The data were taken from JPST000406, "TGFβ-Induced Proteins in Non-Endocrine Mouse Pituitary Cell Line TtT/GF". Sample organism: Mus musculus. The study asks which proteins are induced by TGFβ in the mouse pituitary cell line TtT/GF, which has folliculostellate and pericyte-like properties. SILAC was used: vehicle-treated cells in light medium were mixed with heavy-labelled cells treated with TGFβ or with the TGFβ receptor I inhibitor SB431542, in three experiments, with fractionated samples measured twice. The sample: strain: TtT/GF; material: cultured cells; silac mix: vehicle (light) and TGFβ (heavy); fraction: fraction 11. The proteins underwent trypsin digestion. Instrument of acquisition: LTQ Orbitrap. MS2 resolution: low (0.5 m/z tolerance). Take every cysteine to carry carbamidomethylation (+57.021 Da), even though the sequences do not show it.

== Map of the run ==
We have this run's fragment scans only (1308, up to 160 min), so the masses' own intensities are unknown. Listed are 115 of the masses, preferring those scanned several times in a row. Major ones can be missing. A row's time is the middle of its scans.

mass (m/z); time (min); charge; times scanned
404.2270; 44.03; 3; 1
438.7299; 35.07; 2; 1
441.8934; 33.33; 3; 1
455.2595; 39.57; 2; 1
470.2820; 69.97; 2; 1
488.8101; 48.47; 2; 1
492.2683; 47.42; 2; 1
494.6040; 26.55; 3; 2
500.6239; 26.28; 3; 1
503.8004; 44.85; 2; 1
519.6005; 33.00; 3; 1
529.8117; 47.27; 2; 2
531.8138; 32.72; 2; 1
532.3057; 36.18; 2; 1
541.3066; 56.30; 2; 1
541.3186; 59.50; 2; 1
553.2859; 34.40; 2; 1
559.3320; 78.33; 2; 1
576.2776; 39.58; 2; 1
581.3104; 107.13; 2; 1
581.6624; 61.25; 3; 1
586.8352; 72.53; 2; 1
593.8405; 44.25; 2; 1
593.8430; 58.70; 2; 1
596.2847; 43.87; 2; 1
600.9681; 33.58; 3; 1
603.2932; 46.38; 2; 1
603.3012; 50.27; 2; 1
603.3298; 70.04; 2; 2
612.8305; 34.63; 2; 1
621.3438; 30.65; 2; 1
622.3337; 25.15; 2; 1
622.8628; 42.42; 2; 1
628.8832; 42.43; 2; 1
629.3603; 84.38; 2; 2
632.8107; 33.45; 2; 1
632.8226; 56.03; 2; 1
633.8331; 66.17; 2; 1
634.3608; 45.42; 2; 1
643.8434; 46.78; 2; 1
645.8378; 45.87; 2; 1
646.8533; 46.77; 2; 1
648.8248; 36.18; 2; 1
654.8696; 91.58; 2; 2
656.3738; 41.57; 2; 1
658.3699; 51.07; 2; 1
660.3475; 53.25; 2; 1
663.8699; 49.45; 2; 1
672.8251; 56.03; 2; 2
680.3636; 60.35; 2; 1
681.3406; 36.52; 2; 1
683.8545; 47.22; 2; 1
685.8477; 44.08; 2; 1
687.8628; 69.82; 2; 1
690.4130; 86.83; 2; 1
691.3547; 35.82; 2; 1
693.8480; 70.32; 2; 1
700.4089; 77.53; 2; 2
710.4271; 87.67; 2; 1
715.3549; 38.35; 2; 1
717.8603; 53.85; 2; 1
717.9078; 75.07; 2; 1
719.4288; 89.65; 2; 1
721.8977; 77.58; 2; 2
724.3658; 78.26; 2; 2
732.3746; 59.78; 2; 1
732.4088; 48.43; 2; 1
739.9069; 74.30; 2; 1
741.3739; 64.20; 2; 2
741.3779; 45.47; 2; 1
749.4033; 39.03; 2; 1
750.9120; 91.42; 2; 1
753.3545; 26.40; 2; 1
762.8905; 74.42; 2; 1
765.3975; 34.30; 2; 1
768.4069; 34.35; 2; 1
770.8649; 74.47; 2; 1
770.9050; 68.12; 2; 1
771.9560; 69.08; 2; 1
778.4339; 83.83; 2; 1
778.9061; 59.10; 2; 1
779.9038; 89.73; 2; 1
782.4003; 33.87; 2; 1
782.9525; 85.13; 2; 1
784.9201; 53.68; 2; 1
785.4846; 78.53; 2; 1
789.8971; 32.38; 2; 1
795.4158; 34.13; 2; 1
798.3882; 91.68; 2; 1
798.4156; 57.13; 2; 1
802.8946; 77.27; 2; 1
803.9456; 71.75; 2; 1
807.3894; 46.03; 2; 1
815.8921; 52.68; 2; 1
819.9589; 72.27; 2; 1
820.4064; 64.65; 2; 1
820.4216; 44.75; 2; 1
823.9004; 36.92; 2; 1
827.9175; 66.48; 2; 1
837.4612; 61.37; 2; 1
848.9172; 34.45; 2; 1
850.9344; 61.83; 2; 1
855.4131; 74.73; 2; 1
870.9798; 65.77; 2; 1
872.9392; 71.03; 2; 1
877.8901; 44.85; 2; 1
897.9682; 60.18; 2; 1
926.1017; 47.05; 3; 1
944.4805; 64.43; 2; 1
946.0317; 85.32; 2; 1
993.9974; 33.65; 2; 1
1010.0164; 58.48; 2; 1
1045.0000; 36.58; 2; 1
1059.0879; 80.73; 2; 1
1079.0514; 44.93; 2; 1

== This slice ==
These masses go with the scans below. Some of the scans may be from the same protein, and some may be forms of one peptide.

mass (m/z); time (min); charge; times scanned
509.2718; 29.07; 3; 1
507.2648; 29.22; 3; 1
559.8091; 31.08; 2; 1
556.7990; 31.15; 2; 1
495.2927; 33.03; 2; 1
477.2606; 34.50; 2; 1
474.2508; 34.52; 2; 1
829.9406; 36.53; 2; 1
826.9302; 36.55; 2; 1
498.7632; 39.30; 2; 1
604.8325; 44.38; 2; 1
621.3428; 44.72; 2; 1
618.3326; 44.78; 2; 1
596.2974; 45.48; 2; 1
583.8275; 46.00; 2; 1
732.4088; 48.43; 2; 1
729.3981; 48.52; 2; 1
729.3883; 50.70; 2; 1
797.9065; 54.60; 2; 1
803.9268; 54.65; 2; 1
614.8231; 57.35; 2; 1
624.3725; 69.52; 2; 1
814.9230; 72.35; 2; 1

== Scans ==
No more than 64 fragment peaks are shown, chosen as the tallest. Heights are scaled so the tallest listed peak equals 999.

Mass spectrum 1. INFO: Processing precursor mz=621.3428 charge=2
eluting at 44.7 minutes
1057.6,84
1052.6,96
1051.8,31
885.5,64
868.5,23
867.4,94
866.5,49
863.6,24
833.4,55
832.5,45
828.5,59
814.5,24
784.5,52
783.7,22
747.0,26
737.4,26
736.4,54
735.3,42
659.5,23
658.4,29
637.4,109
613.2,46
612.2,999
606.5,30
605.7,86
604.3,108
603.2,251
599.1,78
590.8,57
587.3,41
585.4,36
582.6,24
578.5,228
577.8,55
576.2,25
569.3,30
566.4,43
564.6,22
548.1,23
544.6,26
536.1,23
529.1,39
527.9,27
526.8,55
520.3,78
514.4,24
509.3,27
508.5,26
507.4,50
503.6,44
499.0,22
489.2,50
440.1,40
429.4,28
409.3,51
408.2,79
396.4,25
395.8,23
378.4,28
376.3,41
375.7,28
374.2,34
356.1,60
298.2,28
Candidates:
  LATATFAGIENK[Label:13C(6)] (prob. 0.99)
Assigned peaks:
y4: 509.3
y5: 566.4
b6-H2O: 587.3
parent-H2O 2+: 612.2
y6: 637.4
b7-H2O: 658.4
y7: 784.5
b9-H2O: 828.5
y8-H2O: 867.4
y8: 885.5
y10: 1057.6

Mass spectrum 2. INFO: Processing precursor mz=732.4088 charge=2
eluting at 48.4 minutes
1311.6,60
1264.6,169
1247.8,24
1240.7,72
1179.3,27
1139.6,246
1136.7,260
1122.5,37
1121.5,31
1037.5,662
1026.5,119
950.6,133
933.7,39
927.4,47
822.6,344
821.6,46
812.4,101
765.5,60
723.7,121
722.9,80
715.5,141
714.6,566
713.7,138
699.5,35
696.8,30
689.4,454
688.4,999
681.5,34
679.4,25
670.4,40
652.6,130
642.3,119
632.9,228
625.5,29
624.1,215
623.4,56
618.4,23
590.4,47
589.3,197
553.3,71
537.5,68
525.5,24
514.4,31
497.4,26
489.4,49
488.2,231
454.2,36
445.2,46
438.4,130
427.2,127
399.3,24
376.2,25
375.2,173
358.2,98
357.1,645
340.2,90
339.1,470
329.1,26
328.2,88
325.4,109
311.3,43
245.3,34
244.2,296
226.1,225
Candidates:
  AQQVSQGLDVLTAK[Label:13C(6)] (prob. 0.99)
Assigned peaks:
b3-NH3: 311.3
y3: 325.4
b3: 328.2
a4: 399.3
b4: 427.2
y4: 438.4
b5-NH3: 497.4
b5: 514.4
y5: 537.5
y12-H2O 2+ or b6-H2O: 624.1
b6-NH3: 625.5
y12 2+: 632.9
b6: 642.3
y6: 652.6
b7-H2O: 681.5
y13 2+: 696.8
b7: 699.5
parent-H2O 2+: 723.7
y7: 765.5
b8: 812.4
y8: 822.6
b9: 927.4
y9-NH3: 933.7
y9: 950.6
b10: 1026.5
y10: 1037.5
b11-H2O: 1121.5
b11-NH3: 1122.5
y11: 1136.7
b11: 1139.6
b12: 1240.7
y12-NH3: 1247.8
y12: 1264.6
b13: 1311.6

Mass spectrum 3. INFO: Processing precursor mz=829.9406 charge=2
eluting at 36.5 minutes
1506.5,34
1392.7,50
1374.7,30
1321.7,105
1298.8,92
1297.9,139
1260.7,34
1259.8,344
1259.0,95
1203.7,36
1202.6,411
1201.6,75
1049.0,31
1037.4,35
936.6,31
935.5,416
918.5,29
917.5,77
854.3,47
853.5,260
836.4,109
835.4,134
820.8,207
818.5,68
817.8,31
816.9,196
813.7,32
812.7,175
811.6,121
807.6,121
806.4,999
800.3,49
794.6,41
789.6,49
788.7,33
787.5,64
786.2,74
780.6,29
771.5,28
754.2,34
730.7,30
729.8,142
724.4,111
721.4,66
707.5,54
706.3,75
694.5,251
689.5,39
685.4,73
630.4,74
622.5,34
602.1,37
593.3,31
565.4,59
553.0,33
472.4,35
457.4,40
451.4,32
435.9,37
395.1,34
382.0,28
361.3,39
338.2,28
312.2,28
Candidates:
  VTAQGPGLEPSGNIANK[Label:13C(6)] (prob. 0.99)
Assigned peaks:
y3: 338.2
y4: 451.4
y5: 565.4
b7-H2O: 593.3
y13 2+: 630.4
y14 2+: 694.5
b8-NH3: 707.5
b8: 724.4
y15 2+: 729.8
y16 2+: 780.6
y8: 806.4
y8 iso1: 807.6
parent-H2O 2+: 820.8
b9-H2O: 835.4
b9: 853.5
b9 iso1: 854.3
y9-H2O: 917.5
y9: 935.5
y9 iso1: 936.6
b11: 1037.4
y12: 1202.6
y12 iso1: 1203.7
y13: 1259.8
y13 iso1: 1260.7
b14: 1321.7
b15-H2O: 1374.7
b15: 1392.7

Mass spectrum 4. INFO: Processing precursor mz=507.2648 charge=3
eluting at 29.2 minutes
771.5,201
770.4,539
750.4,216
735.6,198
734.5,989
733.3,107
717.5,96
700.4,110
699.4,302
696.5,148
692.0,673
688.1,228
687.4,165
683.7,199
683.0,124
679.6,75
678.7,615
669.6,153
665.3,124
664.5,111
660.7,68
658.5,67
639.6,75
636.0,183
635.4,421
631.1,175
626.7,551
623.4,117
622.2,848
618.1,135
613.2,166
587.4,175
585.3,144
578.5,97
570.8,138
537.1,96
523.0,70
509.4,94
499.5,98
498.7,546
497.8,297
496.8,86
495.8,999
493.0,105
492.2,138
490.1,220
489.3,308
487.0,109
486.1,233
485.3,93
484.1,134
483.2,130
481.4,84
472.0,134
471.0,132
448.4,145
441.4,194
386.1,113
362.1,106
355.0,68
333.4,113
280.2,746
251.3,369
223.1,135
Candidates:
  HLEELQANHTSLK (prob. 0.99)
Assigned peaks:
a2: 223.1
b2: 251.3
y4: 448.4
y10 2+: 570.8
b10 2+: 587.4
b11 2+: 631.1
y11 2+: 635.4
b12 2+: 687.4
y12 2+: 692.0
y6: 699.4
y6 iso1: 700.4
b6: 750.4
y7: 770.4
y7 iso1: 771.5

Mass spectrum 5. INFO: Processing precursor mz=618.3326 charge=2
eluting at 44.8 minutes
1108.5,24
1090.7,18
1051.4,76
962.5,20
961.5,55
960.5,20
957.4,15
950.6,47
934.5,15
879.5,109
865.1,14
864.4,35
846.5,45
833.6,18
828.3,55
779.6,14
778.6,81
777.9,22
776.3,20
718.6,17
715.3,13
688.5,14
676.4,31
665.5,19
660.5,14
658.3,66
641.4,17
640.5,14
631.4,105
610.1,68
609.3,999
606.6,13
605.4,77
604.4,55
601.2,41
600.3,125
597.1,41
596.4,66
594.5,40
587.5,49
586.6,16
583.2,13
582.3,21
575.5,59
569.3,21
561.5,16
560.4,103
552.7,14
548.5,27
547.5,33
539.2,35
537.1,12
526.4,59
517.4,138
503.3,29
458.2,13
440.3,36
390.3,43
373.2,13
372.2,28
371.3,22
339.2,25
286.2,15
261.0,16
Against scan 1, the neutral mass is about 6.02 Da lighter. Moved by the same mass: scan 1's y4 to 503.3, y5 to 560.4, y6 to 631.4, y7 to 778.6, y8 to 879.5.
Candidates:
  LATATFAGIENK (prob. 0.99)
Assigned peaks:
b4-H2O: 339.2
y3-H2O: 372.2
y3: 390.3
y4: 503.3
y10-H2O 2+: 517.4
y10 2+: 526.4
y5: 560.4
y5 iso1: 561.5
b6: 605.4
parent-H2O 2+: 609.3
y6: 631.4
b7: 676.4
y7: 778.6
y7 iso1: 779.6
b9: 846.5
y8: 879.5
y9: 950.6

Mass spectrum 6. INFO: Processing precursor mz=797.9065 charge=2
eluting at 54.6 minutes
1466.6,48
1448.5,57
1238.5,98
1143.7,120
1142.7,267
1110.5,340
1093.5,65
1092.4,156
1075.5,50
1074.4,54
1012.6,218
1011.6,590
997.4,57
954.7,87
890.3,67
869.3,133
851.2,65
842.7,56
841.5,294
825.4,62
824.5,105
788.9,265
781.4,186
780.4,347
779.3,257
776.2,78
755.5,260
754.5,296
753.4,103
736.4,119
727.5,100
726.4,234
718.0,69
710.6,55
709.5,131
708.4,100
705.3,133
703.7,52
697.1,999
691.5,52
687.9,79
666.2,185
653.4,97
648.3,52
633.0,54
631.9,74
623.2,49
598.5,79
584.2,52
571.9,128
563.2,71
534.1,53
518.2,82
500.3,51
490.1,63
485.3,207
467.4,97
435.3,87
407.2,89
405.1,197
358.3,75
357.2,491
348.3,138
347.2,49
Candidates:
  SDSYMGLDQIKPLK (prob. 0.99)
Assigned peaks:
y3: 357.2
y3 iso1: 358.3
y4: 485.3
y10 2+: 571.9
b5: 584.2
y5: 598.5
b6-H2O: 623.2
y11 2+: 653.4
y12-H2O 2+: 687.9
y12 2+: 697.1
y6-H2O: 708.4
y6-NH3: 709.5
y6-NH3 iso1: 710.6
y6: 726.4
y6 iso1: 727.5
y13 2+ or b7: 754.5
parent-H2O 2+: 788.9
y7-NH3: 824.5
y7-NH3 iso1: 825.4
y7: 841.5
y7 iso1: 842.7
b8-H2O: 851.2
b8: 869.3
y8: 954.7
b9: 997.4
y9: 1011.6
y9 iso1: 1012.6
b10-H2O: 1092.4
b10: 1110.5
y10: 1142.7
y10 iso1: 1143.7
b11: 1238.5

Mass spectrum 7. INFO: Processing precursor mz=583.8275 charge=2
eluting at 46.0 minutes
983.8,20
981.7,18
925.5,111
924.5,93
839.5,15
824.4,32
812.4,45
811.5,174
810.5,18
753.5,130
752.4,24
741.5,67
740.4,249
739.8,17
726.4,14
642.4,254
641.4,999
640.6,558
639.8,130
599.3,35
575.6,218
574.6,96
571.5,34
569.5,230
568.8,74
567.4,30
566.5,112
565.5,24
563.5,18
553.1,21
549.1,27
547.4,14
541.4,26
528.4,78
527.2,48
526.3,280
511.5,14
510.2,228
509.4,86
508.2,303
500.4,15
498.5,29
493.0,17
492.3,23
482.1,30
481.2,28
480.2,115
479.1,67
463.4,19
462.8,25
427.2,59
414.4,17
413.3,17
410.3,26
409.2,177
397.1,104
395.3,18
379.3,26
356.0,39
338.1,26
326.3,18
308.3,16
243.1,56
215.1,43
Candidates:
  ELLAVPNNYK[Label:13C(6)] (prob. 0.70)
Assigned peaks:
a2: 215.1
b2: 243.1
b3-H2O: 338.1
b3: 356.0
b4-H2O: 409.2
b4-H2O iso1: 410.3
b4: 427.2
y8 2+: 462.8
b5-H2O: 508.2
b5-H2O iso1: 509.4
b5 or y4-H2O: 526.3
parent-H2O 2+: 574.6
y5: 641.4
y5 iso1: 642.4
y6: 740.4
y6 iso1: 741.5
y7: 811.5
y7 iso1: 812.4
y8: 924.5

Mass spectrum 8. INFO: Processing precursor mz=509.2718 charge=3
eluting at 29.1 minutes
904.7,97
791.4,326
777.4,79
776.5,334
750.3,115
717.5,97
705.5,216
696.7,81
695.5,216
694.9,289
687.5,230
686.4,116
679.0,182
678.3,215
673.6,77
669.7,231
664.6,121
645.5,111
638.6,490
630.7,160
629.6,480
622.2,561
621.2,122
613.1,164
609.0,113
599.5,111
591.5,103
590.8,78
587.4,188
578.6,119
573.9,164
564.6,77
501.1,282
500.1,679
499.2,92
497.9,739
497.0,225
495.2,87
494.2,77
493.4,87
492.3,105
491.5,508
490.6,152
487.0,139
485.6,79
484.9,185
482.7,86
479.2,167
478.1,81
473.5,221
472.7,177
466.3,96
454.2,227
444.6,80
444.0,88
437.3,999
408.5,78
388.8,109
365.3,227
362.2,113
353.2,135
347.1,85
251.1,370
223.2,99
Against scan 4, this peptide measures about 6.02 Da heavier. Shared peaks include scan 4's b2, b6, b10 2+ and b12 2+. Shifted by that mass, divided by the ion's charge: scan 4's y4 to 454.2, y6 to 705.5, y7 to 776.5, y10 2+ to 573.9, y11 2+ to 638.6.
Candidates:
  HLEELQANHTSLK[Label:13C(6)] (prob. 0.99)
Assigned peaks:
a2: 223.2
b2: 251.1
y3 or y6 2+: 353.2
b3-H2O: 362.2
y7 2+: 388.8
y4: 454.2
y10 2+: 573.9
b10 2+: 587.4
y5: 591.5
b5: 622.2
y11 2+: 638.6
b12 2+: 687.5
y12 2+: 694.9
y6: 705.5
b6: 750.3
y7: 776.5
y7 iso1: 777.4

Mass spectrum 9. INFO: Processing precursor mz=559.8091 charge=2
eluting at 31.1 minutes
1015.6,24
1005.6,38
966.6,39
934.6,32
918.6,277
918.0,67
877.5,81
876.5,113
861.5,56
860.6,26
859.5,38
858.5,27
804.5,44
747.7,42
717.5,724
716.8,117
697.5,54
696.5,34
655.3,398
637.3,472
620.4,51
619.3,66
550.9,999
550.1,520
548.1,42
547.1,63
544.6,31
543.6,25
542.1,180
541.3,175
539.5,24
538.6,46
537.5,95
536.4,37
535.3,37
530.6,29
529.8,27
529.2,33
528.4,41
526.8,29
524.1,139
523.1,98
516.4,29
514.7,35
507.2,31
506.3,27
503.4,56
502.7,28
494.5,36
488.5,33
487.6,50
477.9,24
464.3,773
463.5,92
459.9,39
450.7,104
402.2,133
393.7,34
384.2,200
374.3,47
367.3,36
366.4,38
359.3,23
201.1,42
Candidates:
  LSGGSPGVPVDK[Label:13C(6)] (prob. 0.99)
Assigned peaks:
b2: 201.1
y3: 367.3
a5: 374.3
b5-H2O: 384.2
b5: 402.2
y10-H2O 2+: 450.7
y4: 464.3
y11 2+: 503.4
parent-H2O 2+: 550.9
b8-H2O: 637.3
b8: 655.3
y7: 717.5
y8: 804.5
y9: 861.5
y10: 918.6
b11: 966.6
y11: 1005.6

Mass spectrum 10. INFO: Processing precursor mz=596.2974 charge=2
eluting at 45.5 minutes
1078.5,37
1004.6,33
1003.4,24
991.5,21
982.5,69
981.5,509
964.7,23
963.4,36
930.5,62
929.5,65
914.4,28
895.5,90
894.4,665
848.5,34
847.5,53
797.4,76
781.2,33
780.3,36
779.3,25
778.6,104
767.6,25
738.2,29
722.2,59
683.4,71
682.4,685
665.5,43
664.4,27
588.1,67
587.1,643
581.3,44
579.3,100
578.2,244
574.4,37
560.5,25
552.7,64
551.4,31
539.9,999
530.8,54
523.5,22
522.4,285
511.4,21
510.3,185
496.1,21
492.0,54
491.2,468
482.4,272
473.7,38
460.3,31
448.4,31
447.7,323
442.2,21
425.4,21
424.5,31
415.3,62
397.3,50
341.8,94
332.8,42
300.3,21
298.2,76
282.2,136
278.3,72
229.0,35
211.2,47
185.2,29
Candidates:
  LPSPDCPFPR[Label:13C(6)] (prob. 0.99)
Assigned peaks:
b2: 211.2
y2: 278.3
b3: 298.2
y5 2+: 341.8
y7 2+: 447.7
y8-H2O 2+ or a5: 482.4
y8 2+: 491.2
b5: 510.3
b5 iso1: 511.4
y4: 522.4
y4 iso1: 523.5
y9 2+: 539.9
parent-H2O 2+: 587.1
y5-H2O: 664.4
y5: 682.4
y5 iso1: 683.4
y6: 797.4
y7: 894.4
y7 iso1: 895.5
b8: 914.4
y8-H2O: 963.4
y8: 981.5
y8 iso1: 982.5
y9: 1078.5

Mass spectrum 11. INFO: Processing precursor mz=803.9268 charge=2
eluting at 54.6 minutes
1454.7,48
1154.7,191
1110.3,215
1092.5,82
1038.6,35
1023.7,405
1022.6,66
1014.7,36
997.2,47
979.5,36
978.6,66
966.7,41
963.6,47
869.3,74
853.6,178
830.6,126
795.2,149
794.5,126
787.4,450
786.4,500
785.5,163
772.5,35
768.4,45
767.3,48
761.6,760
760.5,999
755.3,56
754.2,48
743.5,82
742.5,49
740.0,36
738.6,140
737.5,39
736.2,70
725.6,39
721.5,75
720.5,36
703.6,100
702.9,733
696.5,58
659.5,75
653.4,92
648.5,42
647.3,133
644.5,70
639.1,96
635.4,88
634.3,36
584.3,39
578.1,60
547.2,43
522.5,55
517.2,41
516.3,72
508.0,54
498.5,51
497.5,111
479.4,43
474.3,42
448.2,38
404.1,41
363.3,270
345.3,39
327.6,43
Compared with scan 6, the neutral mass is about 12.04 Da heavier. Recurring here: scan 6's b5 and b8. Shifted by that mass: that scan's y4 to 497.5, y6 to 738.6, y7 to 853.6, y8 to 966.7, y9 to 1023.7.
Candidates:
  SDSYMGLDQIK[Label:13C(6)]PLK[Label:13C(6)] (prob. 0.99)
Assigned peaks:
y3-H2O: 345.3
y3: 363.3
y4-H2O: 479.4
y4: 497.5
b5: 584.3
y11 2+: 659.5
y12 2+: 702.9
y6-H2O: 720.5
y6-NH3: 721.5
b7-H2O: 736.2
y6: 738.6
b7: 754.2
y13 2+: 760.5
parent-H2O 2+: 795.2
y7: 853.6
b8: 869.3
y8: 966.7
y9: 1023.7
b10-H2O: 1092.5
y10: 1154.7
b13: 1454.7

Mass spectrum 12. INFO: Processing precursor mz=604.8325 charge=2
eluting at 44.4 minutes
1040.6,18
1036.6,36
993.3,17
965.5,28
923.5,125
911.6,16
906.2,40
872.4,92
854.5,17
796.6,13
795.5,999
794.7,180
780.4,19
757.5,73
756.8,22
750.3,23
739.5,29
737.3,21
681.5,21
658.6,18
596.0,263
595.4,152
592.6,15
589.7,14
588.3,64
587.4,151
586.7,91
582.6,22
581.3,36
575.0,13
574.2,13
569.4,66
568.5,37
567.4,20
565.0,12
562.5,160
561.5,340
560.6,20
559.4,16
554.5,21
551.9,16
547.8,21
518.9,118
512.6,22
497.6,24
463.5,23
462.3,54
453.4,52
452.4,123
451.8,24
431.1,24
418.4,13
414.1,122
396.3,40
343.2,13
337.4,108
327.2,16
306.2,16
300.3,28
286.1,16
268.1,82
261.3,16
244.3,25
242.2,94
Candidates:
  ATIQPVFDPSK[Label:13C(6)] (prob. 0.99)
Assigned peaks:
b3-H2O: 268.1
y5 2+: 300.3
y3: 337.4
b4-H2O: 396.3
b4: 414.1
y4: 452.4
y9 2+: 518.9
y10 2+: 569.4
y5-H2O: 581.3
parent-H2O 2+: 596.0
y6-NH3: 681.5
b7-H2O: 739.5
b7: 757.5
y7: 795.5
y7 iso1: 796.6
b8: 872.4
y8: 923.5
y9: 1036.6

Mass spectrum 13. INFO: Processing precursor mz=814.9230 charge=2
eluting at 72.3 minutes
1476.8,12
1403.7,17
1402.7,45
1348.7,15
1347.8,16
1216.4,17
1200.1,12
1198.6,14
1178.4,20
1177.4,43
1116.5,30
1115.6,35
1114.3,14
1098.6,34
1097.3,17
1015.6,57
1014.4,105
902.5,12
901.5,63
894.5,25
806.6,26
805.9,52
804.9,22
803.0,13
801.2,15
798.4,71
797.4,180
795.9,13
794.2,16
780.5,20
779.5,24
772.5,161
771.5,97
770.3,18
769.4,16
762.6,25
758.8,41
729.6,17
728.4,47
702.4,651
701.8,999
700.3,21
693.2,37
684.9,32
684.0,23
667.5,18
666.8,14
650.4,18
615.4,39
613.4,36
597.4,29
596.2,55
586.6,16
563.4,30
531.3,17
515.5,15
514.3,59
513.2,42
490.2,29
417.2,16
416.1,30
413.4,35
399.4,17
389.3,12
Candidates:
  ILPQYLSNWTMEK[Label:13C(6)] (prob. 0.99)
Assigned peaks:
y3: 413.4
y4: 514.3
y4 iso1: 515.5
b5: 615.4
y5: 700.3
y11 2+: 701.8
b6: 728.4
b6 iso1: 729.6
b7-H2O or y6-NH3: 797.4
parent-H2O 2+: 805.9
y8: 1014.4
b9-NH3: 1098.6
b9: 1115.6
b9 iso1: 1116.5
y9: 1177.4
y9 iso1: 1178.4
y11: 1402.7
y11 iso1: 1403.7

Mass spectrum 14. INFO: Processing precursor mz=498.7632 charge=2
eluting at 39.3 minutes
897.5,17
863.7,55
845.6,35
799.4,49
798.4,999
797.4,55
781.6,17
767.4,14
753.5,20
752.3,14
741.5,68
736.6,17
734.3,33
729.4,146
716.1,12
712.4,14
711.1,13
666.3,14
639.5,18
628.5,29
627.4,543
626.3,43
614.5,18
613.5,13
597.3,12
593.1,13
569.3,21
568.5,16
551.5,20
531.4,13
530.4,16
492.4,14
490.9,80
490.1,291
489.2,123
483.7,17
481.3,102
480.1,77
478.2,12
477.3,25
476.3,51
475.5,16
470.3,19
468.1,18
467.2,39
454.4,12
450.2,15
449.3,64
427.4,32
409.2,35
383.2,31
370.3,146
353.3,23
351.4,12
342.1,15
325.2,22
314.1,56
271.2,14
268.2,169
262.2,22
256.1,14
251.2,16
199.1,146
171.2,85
Candidates:
  VVGNPFDSR[Label:13C(6)] (prob. 0.99)
Assigned peaks:
a2: 171.2
b2: 199.1
y2: 268.2
y5 2+: 314.1
b4-NH3: 353.3
b4: 370.3
y3: 383.2
b5: 467.2
parent-H2O 2+: 490.1
y5: 627.4
y5 iso1: 628.5
b7: 729.4
y6: 741.5
y7: 798.4

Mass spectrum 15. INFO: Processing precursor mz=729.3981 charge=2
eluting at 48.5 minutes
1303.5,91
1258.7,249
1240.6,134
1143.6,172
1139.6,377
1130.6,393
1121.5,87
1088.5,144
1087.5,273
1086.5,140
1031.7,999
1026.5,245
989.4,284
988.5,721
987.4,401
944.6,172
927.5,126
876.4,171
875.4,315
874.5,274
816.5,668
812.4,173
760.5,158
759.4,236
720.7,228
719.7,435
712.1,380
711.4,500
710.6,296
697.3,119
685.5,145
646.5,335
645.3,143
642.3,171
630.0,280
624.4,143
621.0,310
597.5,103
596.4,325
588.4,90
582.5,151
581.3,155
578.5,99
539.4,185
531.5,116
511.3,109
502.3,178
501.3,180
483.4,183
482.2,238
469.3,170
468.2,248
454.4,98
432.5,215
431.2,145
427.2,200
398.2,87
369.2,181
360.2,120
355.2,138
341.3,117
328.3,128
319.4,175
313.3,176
Compared with scan 2, the neutral mass is about 6.02 Da lighter. Shared peaks include scan 2's b3, b4, b6, b8, b10, b11 and b12. Shifted by that mass: scan 2's y6 to 646.5, y7 to 759.4, y8 to 816.5, y9 to 944.6, y10 to 1031.7.
Candidates:
  AQQVSQGLDVLTAK (prob. 0.99)
Assigned peaks:
b3: 328.3
b4: 427.2
b6-H2O: 624.4
y12 2+: 630.0
b6: 642.3
y6: 646.5
y7: 759.4
b8: 812.4
y8: 816.5
b9 or y9-NH3: 927.5
y9: 944.6
b10: 1026.5
y10: 1031.7
b11-H2O: 1121.5
y11: 1130.6
b11: 1139.6
b12: 1240.6
y12: 1258.7

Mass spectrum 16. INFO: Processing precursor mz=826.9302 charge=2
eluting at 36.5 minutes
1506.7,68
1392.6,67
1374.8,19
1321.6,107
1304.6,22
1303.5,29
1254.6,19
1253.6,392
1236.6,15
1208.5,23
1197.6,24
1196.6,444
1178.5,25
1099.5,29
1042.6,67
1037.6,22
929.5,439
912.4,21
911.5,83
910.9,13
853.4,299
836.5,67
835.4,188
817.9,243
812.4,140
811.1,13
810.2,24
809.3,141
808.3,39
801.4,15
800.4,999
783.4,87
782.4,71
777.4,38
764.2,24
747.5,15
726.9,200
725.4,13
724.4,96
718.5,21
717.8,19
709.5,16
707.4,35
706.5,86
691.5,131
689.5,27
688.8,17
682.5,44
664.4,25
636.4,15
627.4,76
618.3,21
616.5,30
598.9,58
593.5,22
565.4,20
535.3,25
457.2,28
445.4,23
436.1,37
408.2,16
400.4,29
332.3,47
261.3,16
Compared with scan 3, the neutral mass is about 6.02 Da lighter. Recurring here: scan 3's b8, b9, b11, b14 and b15. Moved by the same mass: scan 3's y3 to 332.3, y4 to 445.4, y8 to 800.4, y9 to 929.5, y12 to 1196.6.
Candidates:
  VTAQGPGLEPSGNIANK (prob. 0.99)
Assigned peaks:
y3: 332.3
y4: 445.4
b5: 457.2
y12 2+: 598.9
y6: 616.5
y13-H2O 2+: 618.3
y13 2+: 627.4
y14 2+: 691.5
b8-H2O: 706.5
b8: 724.4
b8 iso1: 725.4
y15 2+: 726.9
y16 2+: 777.4
y8-H2O: 782.4
y8-NH3: 783.4
y8: 800.4
y8 iso1: 801.4
parent-H2O 2+: 817.9
b9-H2O: 835.4
b9: 853.4
y9-H2O: 911.5
y9: 929.5
b11: 1037.6
y10: 1042.6
y11: 1099.5
y12-H2O: 1178.5
y12: 1196.6
y12 iso1: 1197.6
b13: 1208.5
y13-NH3: 1236.6
y13: 1253.6
y13 iso1: 1254.6
b14: 1321.6
b15: 1392.6
b16: 1506.7

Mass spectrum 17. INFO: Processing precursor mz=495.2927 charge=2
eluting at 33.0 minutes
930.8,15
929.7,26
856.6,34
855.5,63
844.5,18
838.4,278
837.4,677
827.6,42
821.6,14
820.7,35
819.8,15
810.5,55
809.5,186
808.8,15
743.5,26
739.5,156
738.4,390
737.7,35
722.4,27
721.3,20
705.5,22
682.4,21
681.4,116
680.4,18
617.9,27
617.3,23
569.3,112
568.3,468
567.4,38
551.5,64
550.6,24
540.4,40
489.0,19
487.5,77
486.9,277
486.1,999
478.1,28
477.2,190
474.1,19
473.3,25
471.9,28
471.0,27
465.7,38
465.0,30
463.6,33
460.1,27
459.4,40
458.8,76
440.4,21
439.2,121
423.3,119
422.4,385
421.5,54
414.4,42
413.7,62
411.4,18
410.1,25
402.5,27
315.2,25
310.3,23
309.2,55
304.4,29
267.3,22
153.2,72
Candidates:
  R[Label:13C(6)]FEELGVK[Label:13C(6)] (prob. 0.99)
Assigned peaks:
y1: 153.2
y3: 309.2
b2: 310.3
y7 2+: 414.4
y4: 422.4
y4 iso1: 423.3
b3: 439.2
b3 iso1: 440.4
parent-H2O 2+: 486.1
y5: 551.5
b4: 568.3
b4 iso1: 569.3
b5: 681.4
b5 iso1: 682.4
b6: 738.4
b6 iso1: 739.5
y7-H2O or a7: 809.5
b7: 837.4
b7 iso1: 838.4

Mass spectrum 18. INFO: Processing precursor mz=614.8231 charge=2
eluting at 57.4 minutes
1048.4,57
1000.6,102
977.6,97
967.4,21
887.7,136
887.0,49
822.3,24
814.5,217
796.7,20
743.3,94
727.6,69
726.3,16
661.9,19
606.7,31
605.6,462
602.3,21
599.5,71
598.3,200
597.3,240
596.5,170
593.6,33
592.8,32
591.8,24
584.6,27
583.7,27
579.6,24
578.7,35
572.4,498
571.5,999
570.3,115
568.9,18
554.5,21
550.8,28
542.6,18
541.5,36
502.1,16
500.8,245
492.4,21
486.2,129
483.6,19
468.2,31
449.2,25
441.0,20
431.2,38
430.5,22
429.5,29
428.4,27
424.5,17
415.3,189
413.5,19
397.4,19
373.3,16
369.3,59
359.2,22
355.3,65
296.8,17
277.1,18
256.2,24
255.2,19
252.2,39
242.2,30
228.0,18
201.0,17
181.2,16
Candidates:
  DIICQIAYAR[Label:13C(6)] (prob. 0.99)
Assigned peaks:
y1: 181.2
y2: 252.2
y3: 415.3
y4-H2O: 468.2
y4: 486.2
y8 2+: 500.8
a5: 602.3
parent-H2O 2+: 605.6
y6: 727.6
b6: 743.3
b7: 814.5
y7: 887.7
b8: 977.6
y8: 1000.6
b9: 1048.4

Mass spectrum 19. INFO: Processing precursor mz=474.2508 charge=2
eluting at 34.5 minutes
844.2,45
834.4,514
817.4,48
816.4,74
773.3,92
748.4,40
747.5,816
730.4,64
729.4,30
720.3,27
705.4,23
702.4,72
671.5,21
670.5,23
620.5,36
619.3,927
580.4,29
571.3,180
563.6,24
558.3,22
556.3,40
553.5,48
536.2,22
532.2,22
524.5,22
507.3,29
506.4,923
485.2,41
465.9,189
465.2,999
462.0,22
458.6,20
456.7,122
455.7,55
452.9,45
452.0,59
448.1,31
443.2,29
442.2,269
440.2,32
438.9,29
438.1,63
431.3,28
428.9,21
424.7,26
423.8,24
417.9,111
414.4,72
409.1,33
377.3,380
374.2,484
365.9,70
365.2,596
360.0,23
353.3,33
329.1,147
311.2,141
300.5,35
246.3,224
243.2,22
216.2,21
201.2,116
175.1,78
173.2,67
Candidates:
  ISQLEMAR (prob. 0.99)
Assigned peaks:
a2: 173.2
y1: 175.1
b2: 201.2
y2: 246.3
b3-H2O: 311.2
b3: 329.1
y6 2+: 374.2
y3: 377.3
y7 2+: 417.9
b4: 442.2
b4 iso1: 443.2
parent-H2O 2+: 465.2
y4: 506.4
y4 iso1: 507.3
b5-H2O: 553.5
b5: 571.3
y5: 619.3
y5 iso1: 620.5
b6: 702.4
y6-H2O: 729.4
y6-NH3: 730.4
y6: 747.5
y6 iso1: 748.4
b7: 773.3
y7-H2O: 816.4
y7: 834.4

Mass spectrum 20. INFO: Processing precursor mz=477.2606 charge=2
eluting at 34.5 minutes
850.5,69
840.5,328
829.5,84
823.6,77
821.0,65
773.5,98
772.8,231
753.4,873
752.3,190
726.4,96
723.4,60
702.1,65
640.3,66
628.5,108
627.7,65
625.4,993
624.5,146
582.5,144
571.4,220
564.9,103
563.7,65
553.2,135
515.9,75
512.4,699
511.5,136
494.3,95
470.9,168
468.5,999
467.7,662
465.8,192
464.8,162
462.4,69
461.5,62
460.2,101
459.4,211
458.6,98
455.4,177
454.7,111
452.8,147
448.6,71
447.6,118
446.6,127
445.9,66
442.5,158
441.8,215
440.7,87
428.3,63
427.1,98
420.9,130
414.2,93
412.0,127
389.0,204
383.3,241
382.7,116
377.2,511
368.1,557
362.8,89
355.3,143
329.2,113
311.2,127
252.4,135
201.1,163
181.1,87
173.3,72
Relative to scan 19, this peptide measures about 6.02 Da heavier. Shared peaks include that scan's b2, b3, b4, b5 and b7. Moved by the same mass: that scan's y1 to 181.1, y3 to 383.3, y4 to 512.4, y5 to 625.4, y6 to 753.4.
Candidates:
  ISQLEMAR[Label:13C(6)] (prob. 0.99)
Assigned peaks:
a2: 173.3
y1: 181.1
b2: 201.1
b3-H2O: 311.2
b3: 329.2
y6 2+: 377.2
y3: 383.3
y7 2+: 420.9
b4: 442.5
parent-H2O 2+: 468.5
y4-H2O: 494.3
y4: 512.4
b5: 571.4
y5: 625.4
y6: 753.4
b7: 773.5
y7-NH3: 823.6
y7: 840.5

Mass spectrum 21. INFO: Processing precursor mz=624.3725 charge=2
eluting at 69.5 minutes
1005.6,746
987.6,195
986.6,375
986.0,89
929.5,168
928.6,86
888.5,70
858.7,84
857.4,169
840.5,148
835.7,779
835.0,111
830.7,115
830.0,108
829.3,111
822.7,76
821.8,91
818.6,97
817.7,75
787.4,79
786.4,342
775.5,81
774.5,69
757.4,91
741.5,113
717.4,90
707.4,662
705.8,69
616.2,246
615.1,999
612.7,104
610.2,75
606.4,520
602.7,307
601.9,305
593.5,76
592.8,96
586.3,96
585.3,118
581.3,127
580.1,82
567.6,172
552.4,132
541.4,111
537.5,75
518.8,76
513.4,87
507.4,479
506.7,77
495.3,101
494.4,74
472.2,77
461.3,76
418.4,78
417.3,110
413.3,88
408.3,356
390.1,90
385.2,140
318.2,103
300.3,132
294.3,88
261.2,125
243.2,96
Candidates:
  IEGLQSLVNLR[Label:13C(6)] (prob. 0.99)
Assigned peaks:
b2: 243.2
y2: 294.3
b3: 300.3
a4: 385.2
y3: 408.3
b4: 413.3
y9-H2O 2+: 494.4
y4: 507.4
b5: 541.4
parent-H2O 2+: 615.1
y6: 707.4
b7: 741.5
y7-H2O: 817.7
y7: 835.7
b8: 840.5
y9: 1005.6

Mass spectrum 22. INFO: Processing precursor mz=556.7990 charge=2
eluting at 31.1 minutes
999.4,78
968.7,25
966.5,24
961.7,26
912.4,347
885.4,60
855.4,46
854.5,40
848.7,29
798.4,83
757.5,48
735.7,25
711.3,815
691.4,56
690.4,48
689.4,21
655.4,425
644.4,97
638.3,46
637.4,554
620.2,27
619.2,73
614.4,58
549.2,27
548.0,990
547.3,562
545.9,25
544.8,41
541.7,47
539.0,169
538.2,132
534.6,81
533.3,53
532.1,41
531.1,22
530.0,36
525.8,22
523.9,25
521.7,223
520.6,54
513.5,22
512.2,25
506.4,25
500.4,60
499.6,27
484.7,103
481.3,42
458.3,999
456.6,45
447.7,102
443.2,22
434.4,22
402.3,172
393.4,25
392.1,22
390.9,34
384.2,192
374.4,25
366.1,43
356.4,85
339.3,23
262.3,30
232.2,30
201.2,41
Compared with scan 9, the neutral mass is about 6.02 Da lighter. Shared peaks include scan 9's b2, b5, b8 and b11. Moved by the same mass: scan 9's y4 to 458.3, y7 to 711.3, y8 to 798.4, y9 to 855.4, y10 to 912.4.
Candidates:
  LSGGSPGVPVDK (prob. 0.99)
Assigned peaks:
b2: 201.2
y2: 262.3
y7 2+: 356.4
b5-H2O: 384.2
b5: 402.3
y10-H2O 2+: 447.7
y4: 458.3
b6-H2O: 481.3
b7-H2O: 538.2
parent-H2O 2+: 548.0
y6: 614.4
b8-H2O: 637.4
b8-H2O iso1: 638.3
b8: 655.4
y7: 711.3
y8: 798.4
y9: 855.4
y10: 912.4
b11: 966.5
y11: 999.4

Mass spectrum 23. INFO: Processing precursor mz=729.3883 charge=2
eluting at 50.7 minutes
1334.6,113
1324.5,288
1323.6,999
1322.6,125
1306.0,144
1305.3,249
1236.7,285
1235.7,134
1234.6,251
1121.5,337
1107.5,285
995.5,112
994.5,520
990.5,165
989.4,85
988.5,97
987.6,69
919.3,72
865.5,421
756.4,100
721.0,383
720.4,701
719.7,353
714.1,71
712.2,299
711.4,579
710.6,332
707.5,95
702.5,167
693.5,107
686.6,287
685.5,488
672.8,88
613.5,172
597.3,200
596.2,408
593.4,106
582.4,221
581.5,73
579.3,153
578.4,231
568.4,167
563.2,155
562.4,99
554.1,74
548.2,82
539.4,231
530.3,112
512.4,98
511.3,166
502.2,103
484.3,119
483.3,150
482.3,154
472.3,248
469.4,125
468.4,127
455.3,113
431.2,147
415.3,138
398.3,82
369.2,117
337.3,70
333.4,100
Candidates:
  K[Label:13C(6)]SEIEYYAMLAK[Label:13C(6)] (prob. 0.99)
Assigned peaks:
y3: 337.3
y4: 468.4
y5: 539.4
b5: 593.4
y6: 702.5
parent-H2O 2+: 720.4
b6: 756.4
y7: 865.5
b7: 919.3
b8: 990.5
y8: 994.5
y8 iso1: 995.5
y9: 1107.5
b9: 1121.5
b10: 1234.6
b10 iso1: 1235.7
y10: 1236.7
y11: 1323.6
y11 iso1: 1324.5

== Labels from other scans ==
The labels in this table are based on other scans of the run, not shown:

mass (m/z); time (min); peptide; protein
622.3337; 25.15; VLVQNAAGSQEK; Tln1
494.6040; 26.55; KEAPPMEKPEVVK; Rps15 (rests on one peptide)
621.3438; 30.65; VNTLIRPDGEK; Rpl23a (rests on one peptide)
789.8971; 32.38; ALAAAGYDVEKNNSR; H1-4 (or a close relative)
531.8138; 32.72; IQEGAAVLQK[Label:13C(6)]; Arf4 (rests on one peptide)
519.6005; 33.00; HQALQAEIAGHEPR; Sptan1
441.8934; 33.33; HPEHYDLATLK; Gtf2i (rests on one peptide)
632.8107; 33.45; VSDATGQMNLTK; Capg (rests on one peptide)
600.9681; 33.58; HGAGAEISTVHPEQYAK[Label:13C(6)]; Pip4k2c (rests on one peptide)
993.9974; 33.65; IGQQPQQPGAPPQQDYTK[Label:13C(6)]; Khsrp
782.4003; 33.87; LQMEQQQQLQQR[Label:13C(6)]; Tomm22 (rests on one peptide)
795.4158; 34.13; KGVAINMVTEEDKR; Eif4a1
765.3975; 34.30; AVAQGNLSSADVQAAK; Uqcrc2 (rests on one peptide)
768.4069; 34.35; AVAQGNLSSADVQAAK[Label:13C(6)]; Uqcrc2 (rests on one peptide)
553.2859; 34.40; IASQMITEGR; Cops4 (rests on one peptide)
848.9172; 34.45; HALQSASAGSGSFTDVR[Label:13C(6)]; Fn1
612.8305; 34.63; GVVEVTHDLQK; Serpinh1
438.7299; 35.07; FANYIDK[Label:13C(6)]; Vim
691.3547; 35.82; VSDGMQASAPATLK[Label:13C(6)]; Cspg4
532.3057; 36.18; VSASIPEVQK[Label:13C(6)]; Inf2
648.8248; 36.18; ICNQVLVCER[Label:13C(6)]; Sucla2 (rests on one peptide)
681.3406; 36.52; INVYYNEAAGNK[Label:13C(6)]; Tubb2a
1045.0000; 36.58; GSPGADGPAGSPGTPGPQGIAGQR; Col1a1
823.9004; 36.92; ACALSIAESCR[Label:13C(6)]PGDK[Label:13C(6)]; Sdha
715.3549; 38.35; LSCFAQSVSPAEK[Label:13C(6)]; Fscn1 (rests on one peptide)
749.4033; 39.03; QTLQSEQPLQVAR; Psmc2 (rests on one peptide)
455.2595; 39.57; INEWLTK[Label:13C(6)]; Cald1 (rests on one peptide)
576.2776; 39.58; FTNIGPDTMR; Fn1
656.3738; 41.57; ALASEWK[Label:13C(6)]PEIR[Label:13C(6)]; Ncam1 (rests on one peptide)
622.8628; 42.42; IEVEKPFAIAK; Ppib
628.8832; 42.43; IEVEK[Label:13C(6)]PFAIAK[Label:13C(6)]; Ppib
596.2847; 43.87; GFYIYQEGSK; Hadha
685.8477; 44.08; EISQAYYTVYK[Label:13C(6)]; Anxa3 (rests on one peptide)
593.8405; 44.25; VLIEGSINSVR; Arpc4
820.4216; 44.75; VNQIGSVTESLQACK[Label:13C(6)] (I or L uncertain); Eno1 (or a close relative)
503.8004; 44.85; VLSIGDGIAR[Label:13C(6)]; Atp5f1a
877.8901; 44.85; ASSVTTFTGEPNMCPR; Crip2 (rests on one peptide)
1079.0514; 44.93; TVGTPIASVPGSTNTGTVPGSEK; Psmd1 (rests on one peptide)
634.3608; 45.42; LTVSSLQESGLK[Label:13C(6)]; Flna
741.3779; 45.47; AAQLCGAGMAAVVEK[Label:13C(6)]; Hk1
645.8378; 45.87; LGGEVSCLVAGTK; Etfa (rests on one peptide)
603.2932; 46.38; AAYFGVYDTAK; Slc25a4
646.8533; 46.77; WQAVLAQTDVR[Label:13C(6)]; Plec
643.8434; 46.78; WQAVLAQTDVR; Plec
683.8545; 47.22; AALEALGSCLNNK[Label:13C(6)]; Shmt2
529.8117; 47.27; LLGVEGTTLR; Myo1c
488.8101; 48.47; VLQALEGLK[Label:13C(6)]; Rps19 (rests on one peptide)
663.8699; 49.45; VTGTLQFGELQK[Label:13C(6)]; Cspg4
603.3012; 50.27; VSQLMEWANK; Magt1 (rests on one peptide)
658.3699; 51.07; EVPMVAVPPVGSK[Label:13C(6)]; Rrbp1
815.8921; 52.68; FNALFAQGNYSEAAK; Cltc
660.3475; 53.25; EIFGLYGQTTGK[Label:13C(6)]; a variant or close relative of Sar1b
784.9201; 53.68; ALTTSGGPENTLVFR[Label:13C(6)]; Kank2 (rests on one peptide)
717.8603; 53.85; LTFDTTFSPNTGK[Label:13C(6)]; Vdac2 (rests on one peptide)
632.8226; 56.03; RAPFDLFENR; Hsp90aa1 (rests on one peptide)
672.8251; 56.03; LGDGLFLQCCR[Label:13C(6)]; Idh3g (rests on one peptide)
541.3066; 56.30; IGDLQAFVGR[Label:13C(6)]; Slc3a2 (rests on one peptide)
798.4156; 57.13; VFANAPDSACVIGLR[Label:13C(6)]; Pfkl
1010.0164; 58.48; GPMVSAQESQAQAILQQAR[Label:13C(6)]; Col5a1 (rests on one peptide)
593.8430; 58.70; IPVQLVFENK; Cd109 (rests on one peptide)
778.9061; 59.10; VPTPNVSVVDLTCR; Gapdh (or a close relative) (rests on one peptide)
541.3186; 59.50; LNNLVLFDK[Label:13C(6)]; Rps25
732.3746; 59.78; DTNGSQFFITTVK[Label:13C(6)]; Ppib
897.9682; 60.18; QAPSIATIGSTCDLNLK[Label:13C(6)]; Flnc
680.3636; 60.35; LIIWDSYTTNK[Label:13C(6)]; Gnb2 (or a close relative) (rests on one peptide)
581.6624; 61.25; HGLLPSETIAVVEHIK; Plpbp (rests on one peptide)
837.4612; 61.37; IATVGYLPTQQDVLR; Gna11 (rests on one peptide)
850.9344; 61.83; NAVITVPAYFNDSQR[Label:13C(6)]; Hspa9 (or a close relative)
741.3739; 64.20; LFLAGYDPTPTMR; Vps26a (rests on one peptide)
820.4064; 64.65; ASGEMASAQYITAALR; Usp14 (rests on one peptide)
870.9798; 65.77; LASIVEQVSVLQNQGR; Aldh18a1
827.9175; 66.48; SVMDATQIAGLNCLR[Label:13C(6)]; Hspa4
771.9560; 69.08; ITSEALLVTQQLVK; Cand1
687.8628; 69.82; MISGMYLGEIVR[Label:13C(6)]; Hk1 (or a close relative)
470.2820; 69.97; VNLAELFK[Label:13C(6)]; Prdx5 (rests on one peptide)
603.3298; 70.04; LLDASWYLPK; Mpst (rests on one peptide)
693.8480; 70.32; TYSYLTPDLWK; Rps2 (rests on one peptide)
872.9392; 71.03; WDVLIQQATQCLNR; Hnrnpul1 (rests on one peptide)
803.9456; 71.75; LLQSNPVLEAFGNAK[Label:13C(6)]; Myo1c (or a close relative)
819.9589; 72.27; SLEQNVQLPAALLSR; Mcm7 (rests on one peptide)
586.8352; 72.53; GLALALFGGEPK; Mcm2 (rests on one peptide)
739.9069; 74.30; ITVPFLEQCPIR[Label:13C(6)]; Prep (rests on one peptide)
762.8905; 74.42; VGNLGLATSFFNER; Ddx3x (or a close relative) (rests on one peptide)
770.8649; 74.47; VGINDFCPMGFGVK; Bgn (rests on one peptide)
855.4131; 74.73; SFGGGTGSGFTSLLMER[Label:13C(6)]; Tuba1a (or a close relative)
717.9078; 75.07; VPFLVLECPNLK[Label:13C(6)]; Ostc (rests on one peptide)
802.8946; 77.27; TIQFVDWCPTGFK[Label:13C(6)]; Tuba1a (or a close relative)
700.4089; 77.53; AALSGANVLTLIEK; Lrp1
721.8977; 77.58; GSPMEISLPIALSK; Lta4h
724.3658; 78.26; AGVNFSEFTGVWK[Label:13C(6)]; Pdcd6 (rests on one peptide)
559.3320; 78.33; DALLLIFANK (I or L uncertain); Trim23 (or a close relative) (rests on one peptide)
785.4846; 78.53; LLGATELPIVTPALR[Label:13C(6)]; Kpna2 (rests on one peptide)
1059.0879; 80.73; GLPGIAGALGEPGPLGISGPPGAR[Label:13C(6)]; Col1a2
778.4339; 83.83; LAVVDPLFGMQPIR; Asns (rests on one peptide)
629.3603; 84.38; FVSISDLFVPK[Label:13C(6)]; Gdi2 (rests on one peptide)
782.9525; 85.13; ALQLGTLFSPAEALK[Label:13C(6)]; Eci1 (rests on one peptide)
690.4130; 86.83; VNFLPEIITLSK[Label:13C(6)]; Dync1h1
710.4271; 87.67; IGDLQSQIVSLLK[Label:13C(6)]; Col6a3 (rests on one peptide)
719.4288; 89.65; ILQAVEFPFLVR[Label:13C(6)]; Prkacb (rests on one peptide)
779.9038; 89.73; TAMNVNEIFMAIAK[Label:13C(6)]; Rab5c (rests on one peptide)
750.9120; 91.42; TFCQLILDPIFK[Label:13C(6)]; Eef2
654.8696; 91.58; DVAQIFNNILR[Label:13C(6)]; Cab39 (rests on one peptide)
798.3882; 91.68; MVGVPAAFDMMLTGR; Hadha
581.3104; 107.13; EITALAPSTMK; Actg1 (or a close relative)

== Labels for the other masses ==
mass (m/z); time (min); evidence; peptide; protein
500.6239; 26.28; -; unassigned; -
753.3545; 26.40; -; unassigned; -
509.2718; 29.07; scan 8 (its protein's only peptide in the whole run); HLEELQANHTSLK[Label:13C(6)]; Ccdc93 (rests on one peptide)
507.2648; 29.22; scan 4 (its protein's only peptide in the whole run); HLEELQANHTSLK; Ccdc93 (rests on one peptide)
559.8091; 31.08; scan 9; LSGGSPGVPVDK[Label:13C(6)]; Mthfd1l
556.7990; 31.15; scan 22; LSGGSPGVPVDK; Mthfd1l
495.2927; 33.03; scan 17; R[Label:13C(6)]FEELGVK[Label:13C(6)]; Glo1
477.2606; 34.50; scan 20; ISQLEMAR[Label:13C(6)]; Msn
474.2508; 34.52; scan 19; ISQLEMAR; Msn
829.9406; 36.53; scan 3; VTAQGPGLEPSGNIANK[Label:13C(6)]; Flna
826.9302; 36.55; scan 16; VTAQGPGLEPSGNIANK; Flna
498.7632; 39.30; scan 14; VVGNPFDSR[Label:13C(6)]; Aldh2
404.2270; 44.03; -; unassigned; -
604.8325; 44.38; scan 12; ATIQPVFDPSK[Label:13C(6)]; Flnc
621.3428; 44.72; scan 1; LATATFAGIENK[Label:13C(6)]; Slc25a12
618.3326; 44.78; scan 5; LATATFAGIENK; Slc25a12
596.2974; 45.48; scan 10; LPSPDCPFPR[Label:13C(6)]; Ccn2
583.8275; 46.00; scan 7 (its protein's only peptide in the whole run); ELLAVPNNYK[Label:13C(6)] (uncertain); Psat1, if the peptide is right (rests on one peptide)
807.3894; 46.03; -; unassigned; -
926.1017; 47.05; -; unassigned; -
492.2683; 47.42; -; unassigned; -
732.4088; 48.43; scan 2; AQQVSQGLDVLTAK[Label:13C(6)]; Vcl
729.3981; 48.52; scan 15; AQQVSQGLDVLTAK; Vcl
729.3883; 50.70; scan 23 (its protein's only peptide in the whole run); K[Label:13C(6)]SEIEYYAMLAK[Label:13C(6)]; Rpl30 (rests on one peptide)
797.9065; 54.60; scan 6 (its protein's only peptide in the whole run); SDSYMGLDQIKPLK; Sec63 (rests on one peptide)
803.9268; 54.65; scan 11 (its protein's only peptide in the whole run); SDSYMGLDQIK[Label:13C(6)]PLK[Label:13C(6)]; Sec63 (rests on one peptide)
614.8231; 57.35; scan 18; DIICQIAYAR[Label:13C(6)]; Rpl5
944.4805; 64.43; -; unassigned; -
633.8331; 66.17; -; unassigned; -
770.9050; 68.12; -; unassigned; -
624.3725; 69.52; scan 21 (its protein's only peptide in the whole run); IEGLQSLVNLR[Label:13C(6)]; Ppp1r7 (rests on one peptide)
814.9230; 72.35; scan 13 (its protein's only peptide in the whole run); ILPQYLSNWTMEK[Label:13C(6)]; Aifm1 (rests on one peptide)
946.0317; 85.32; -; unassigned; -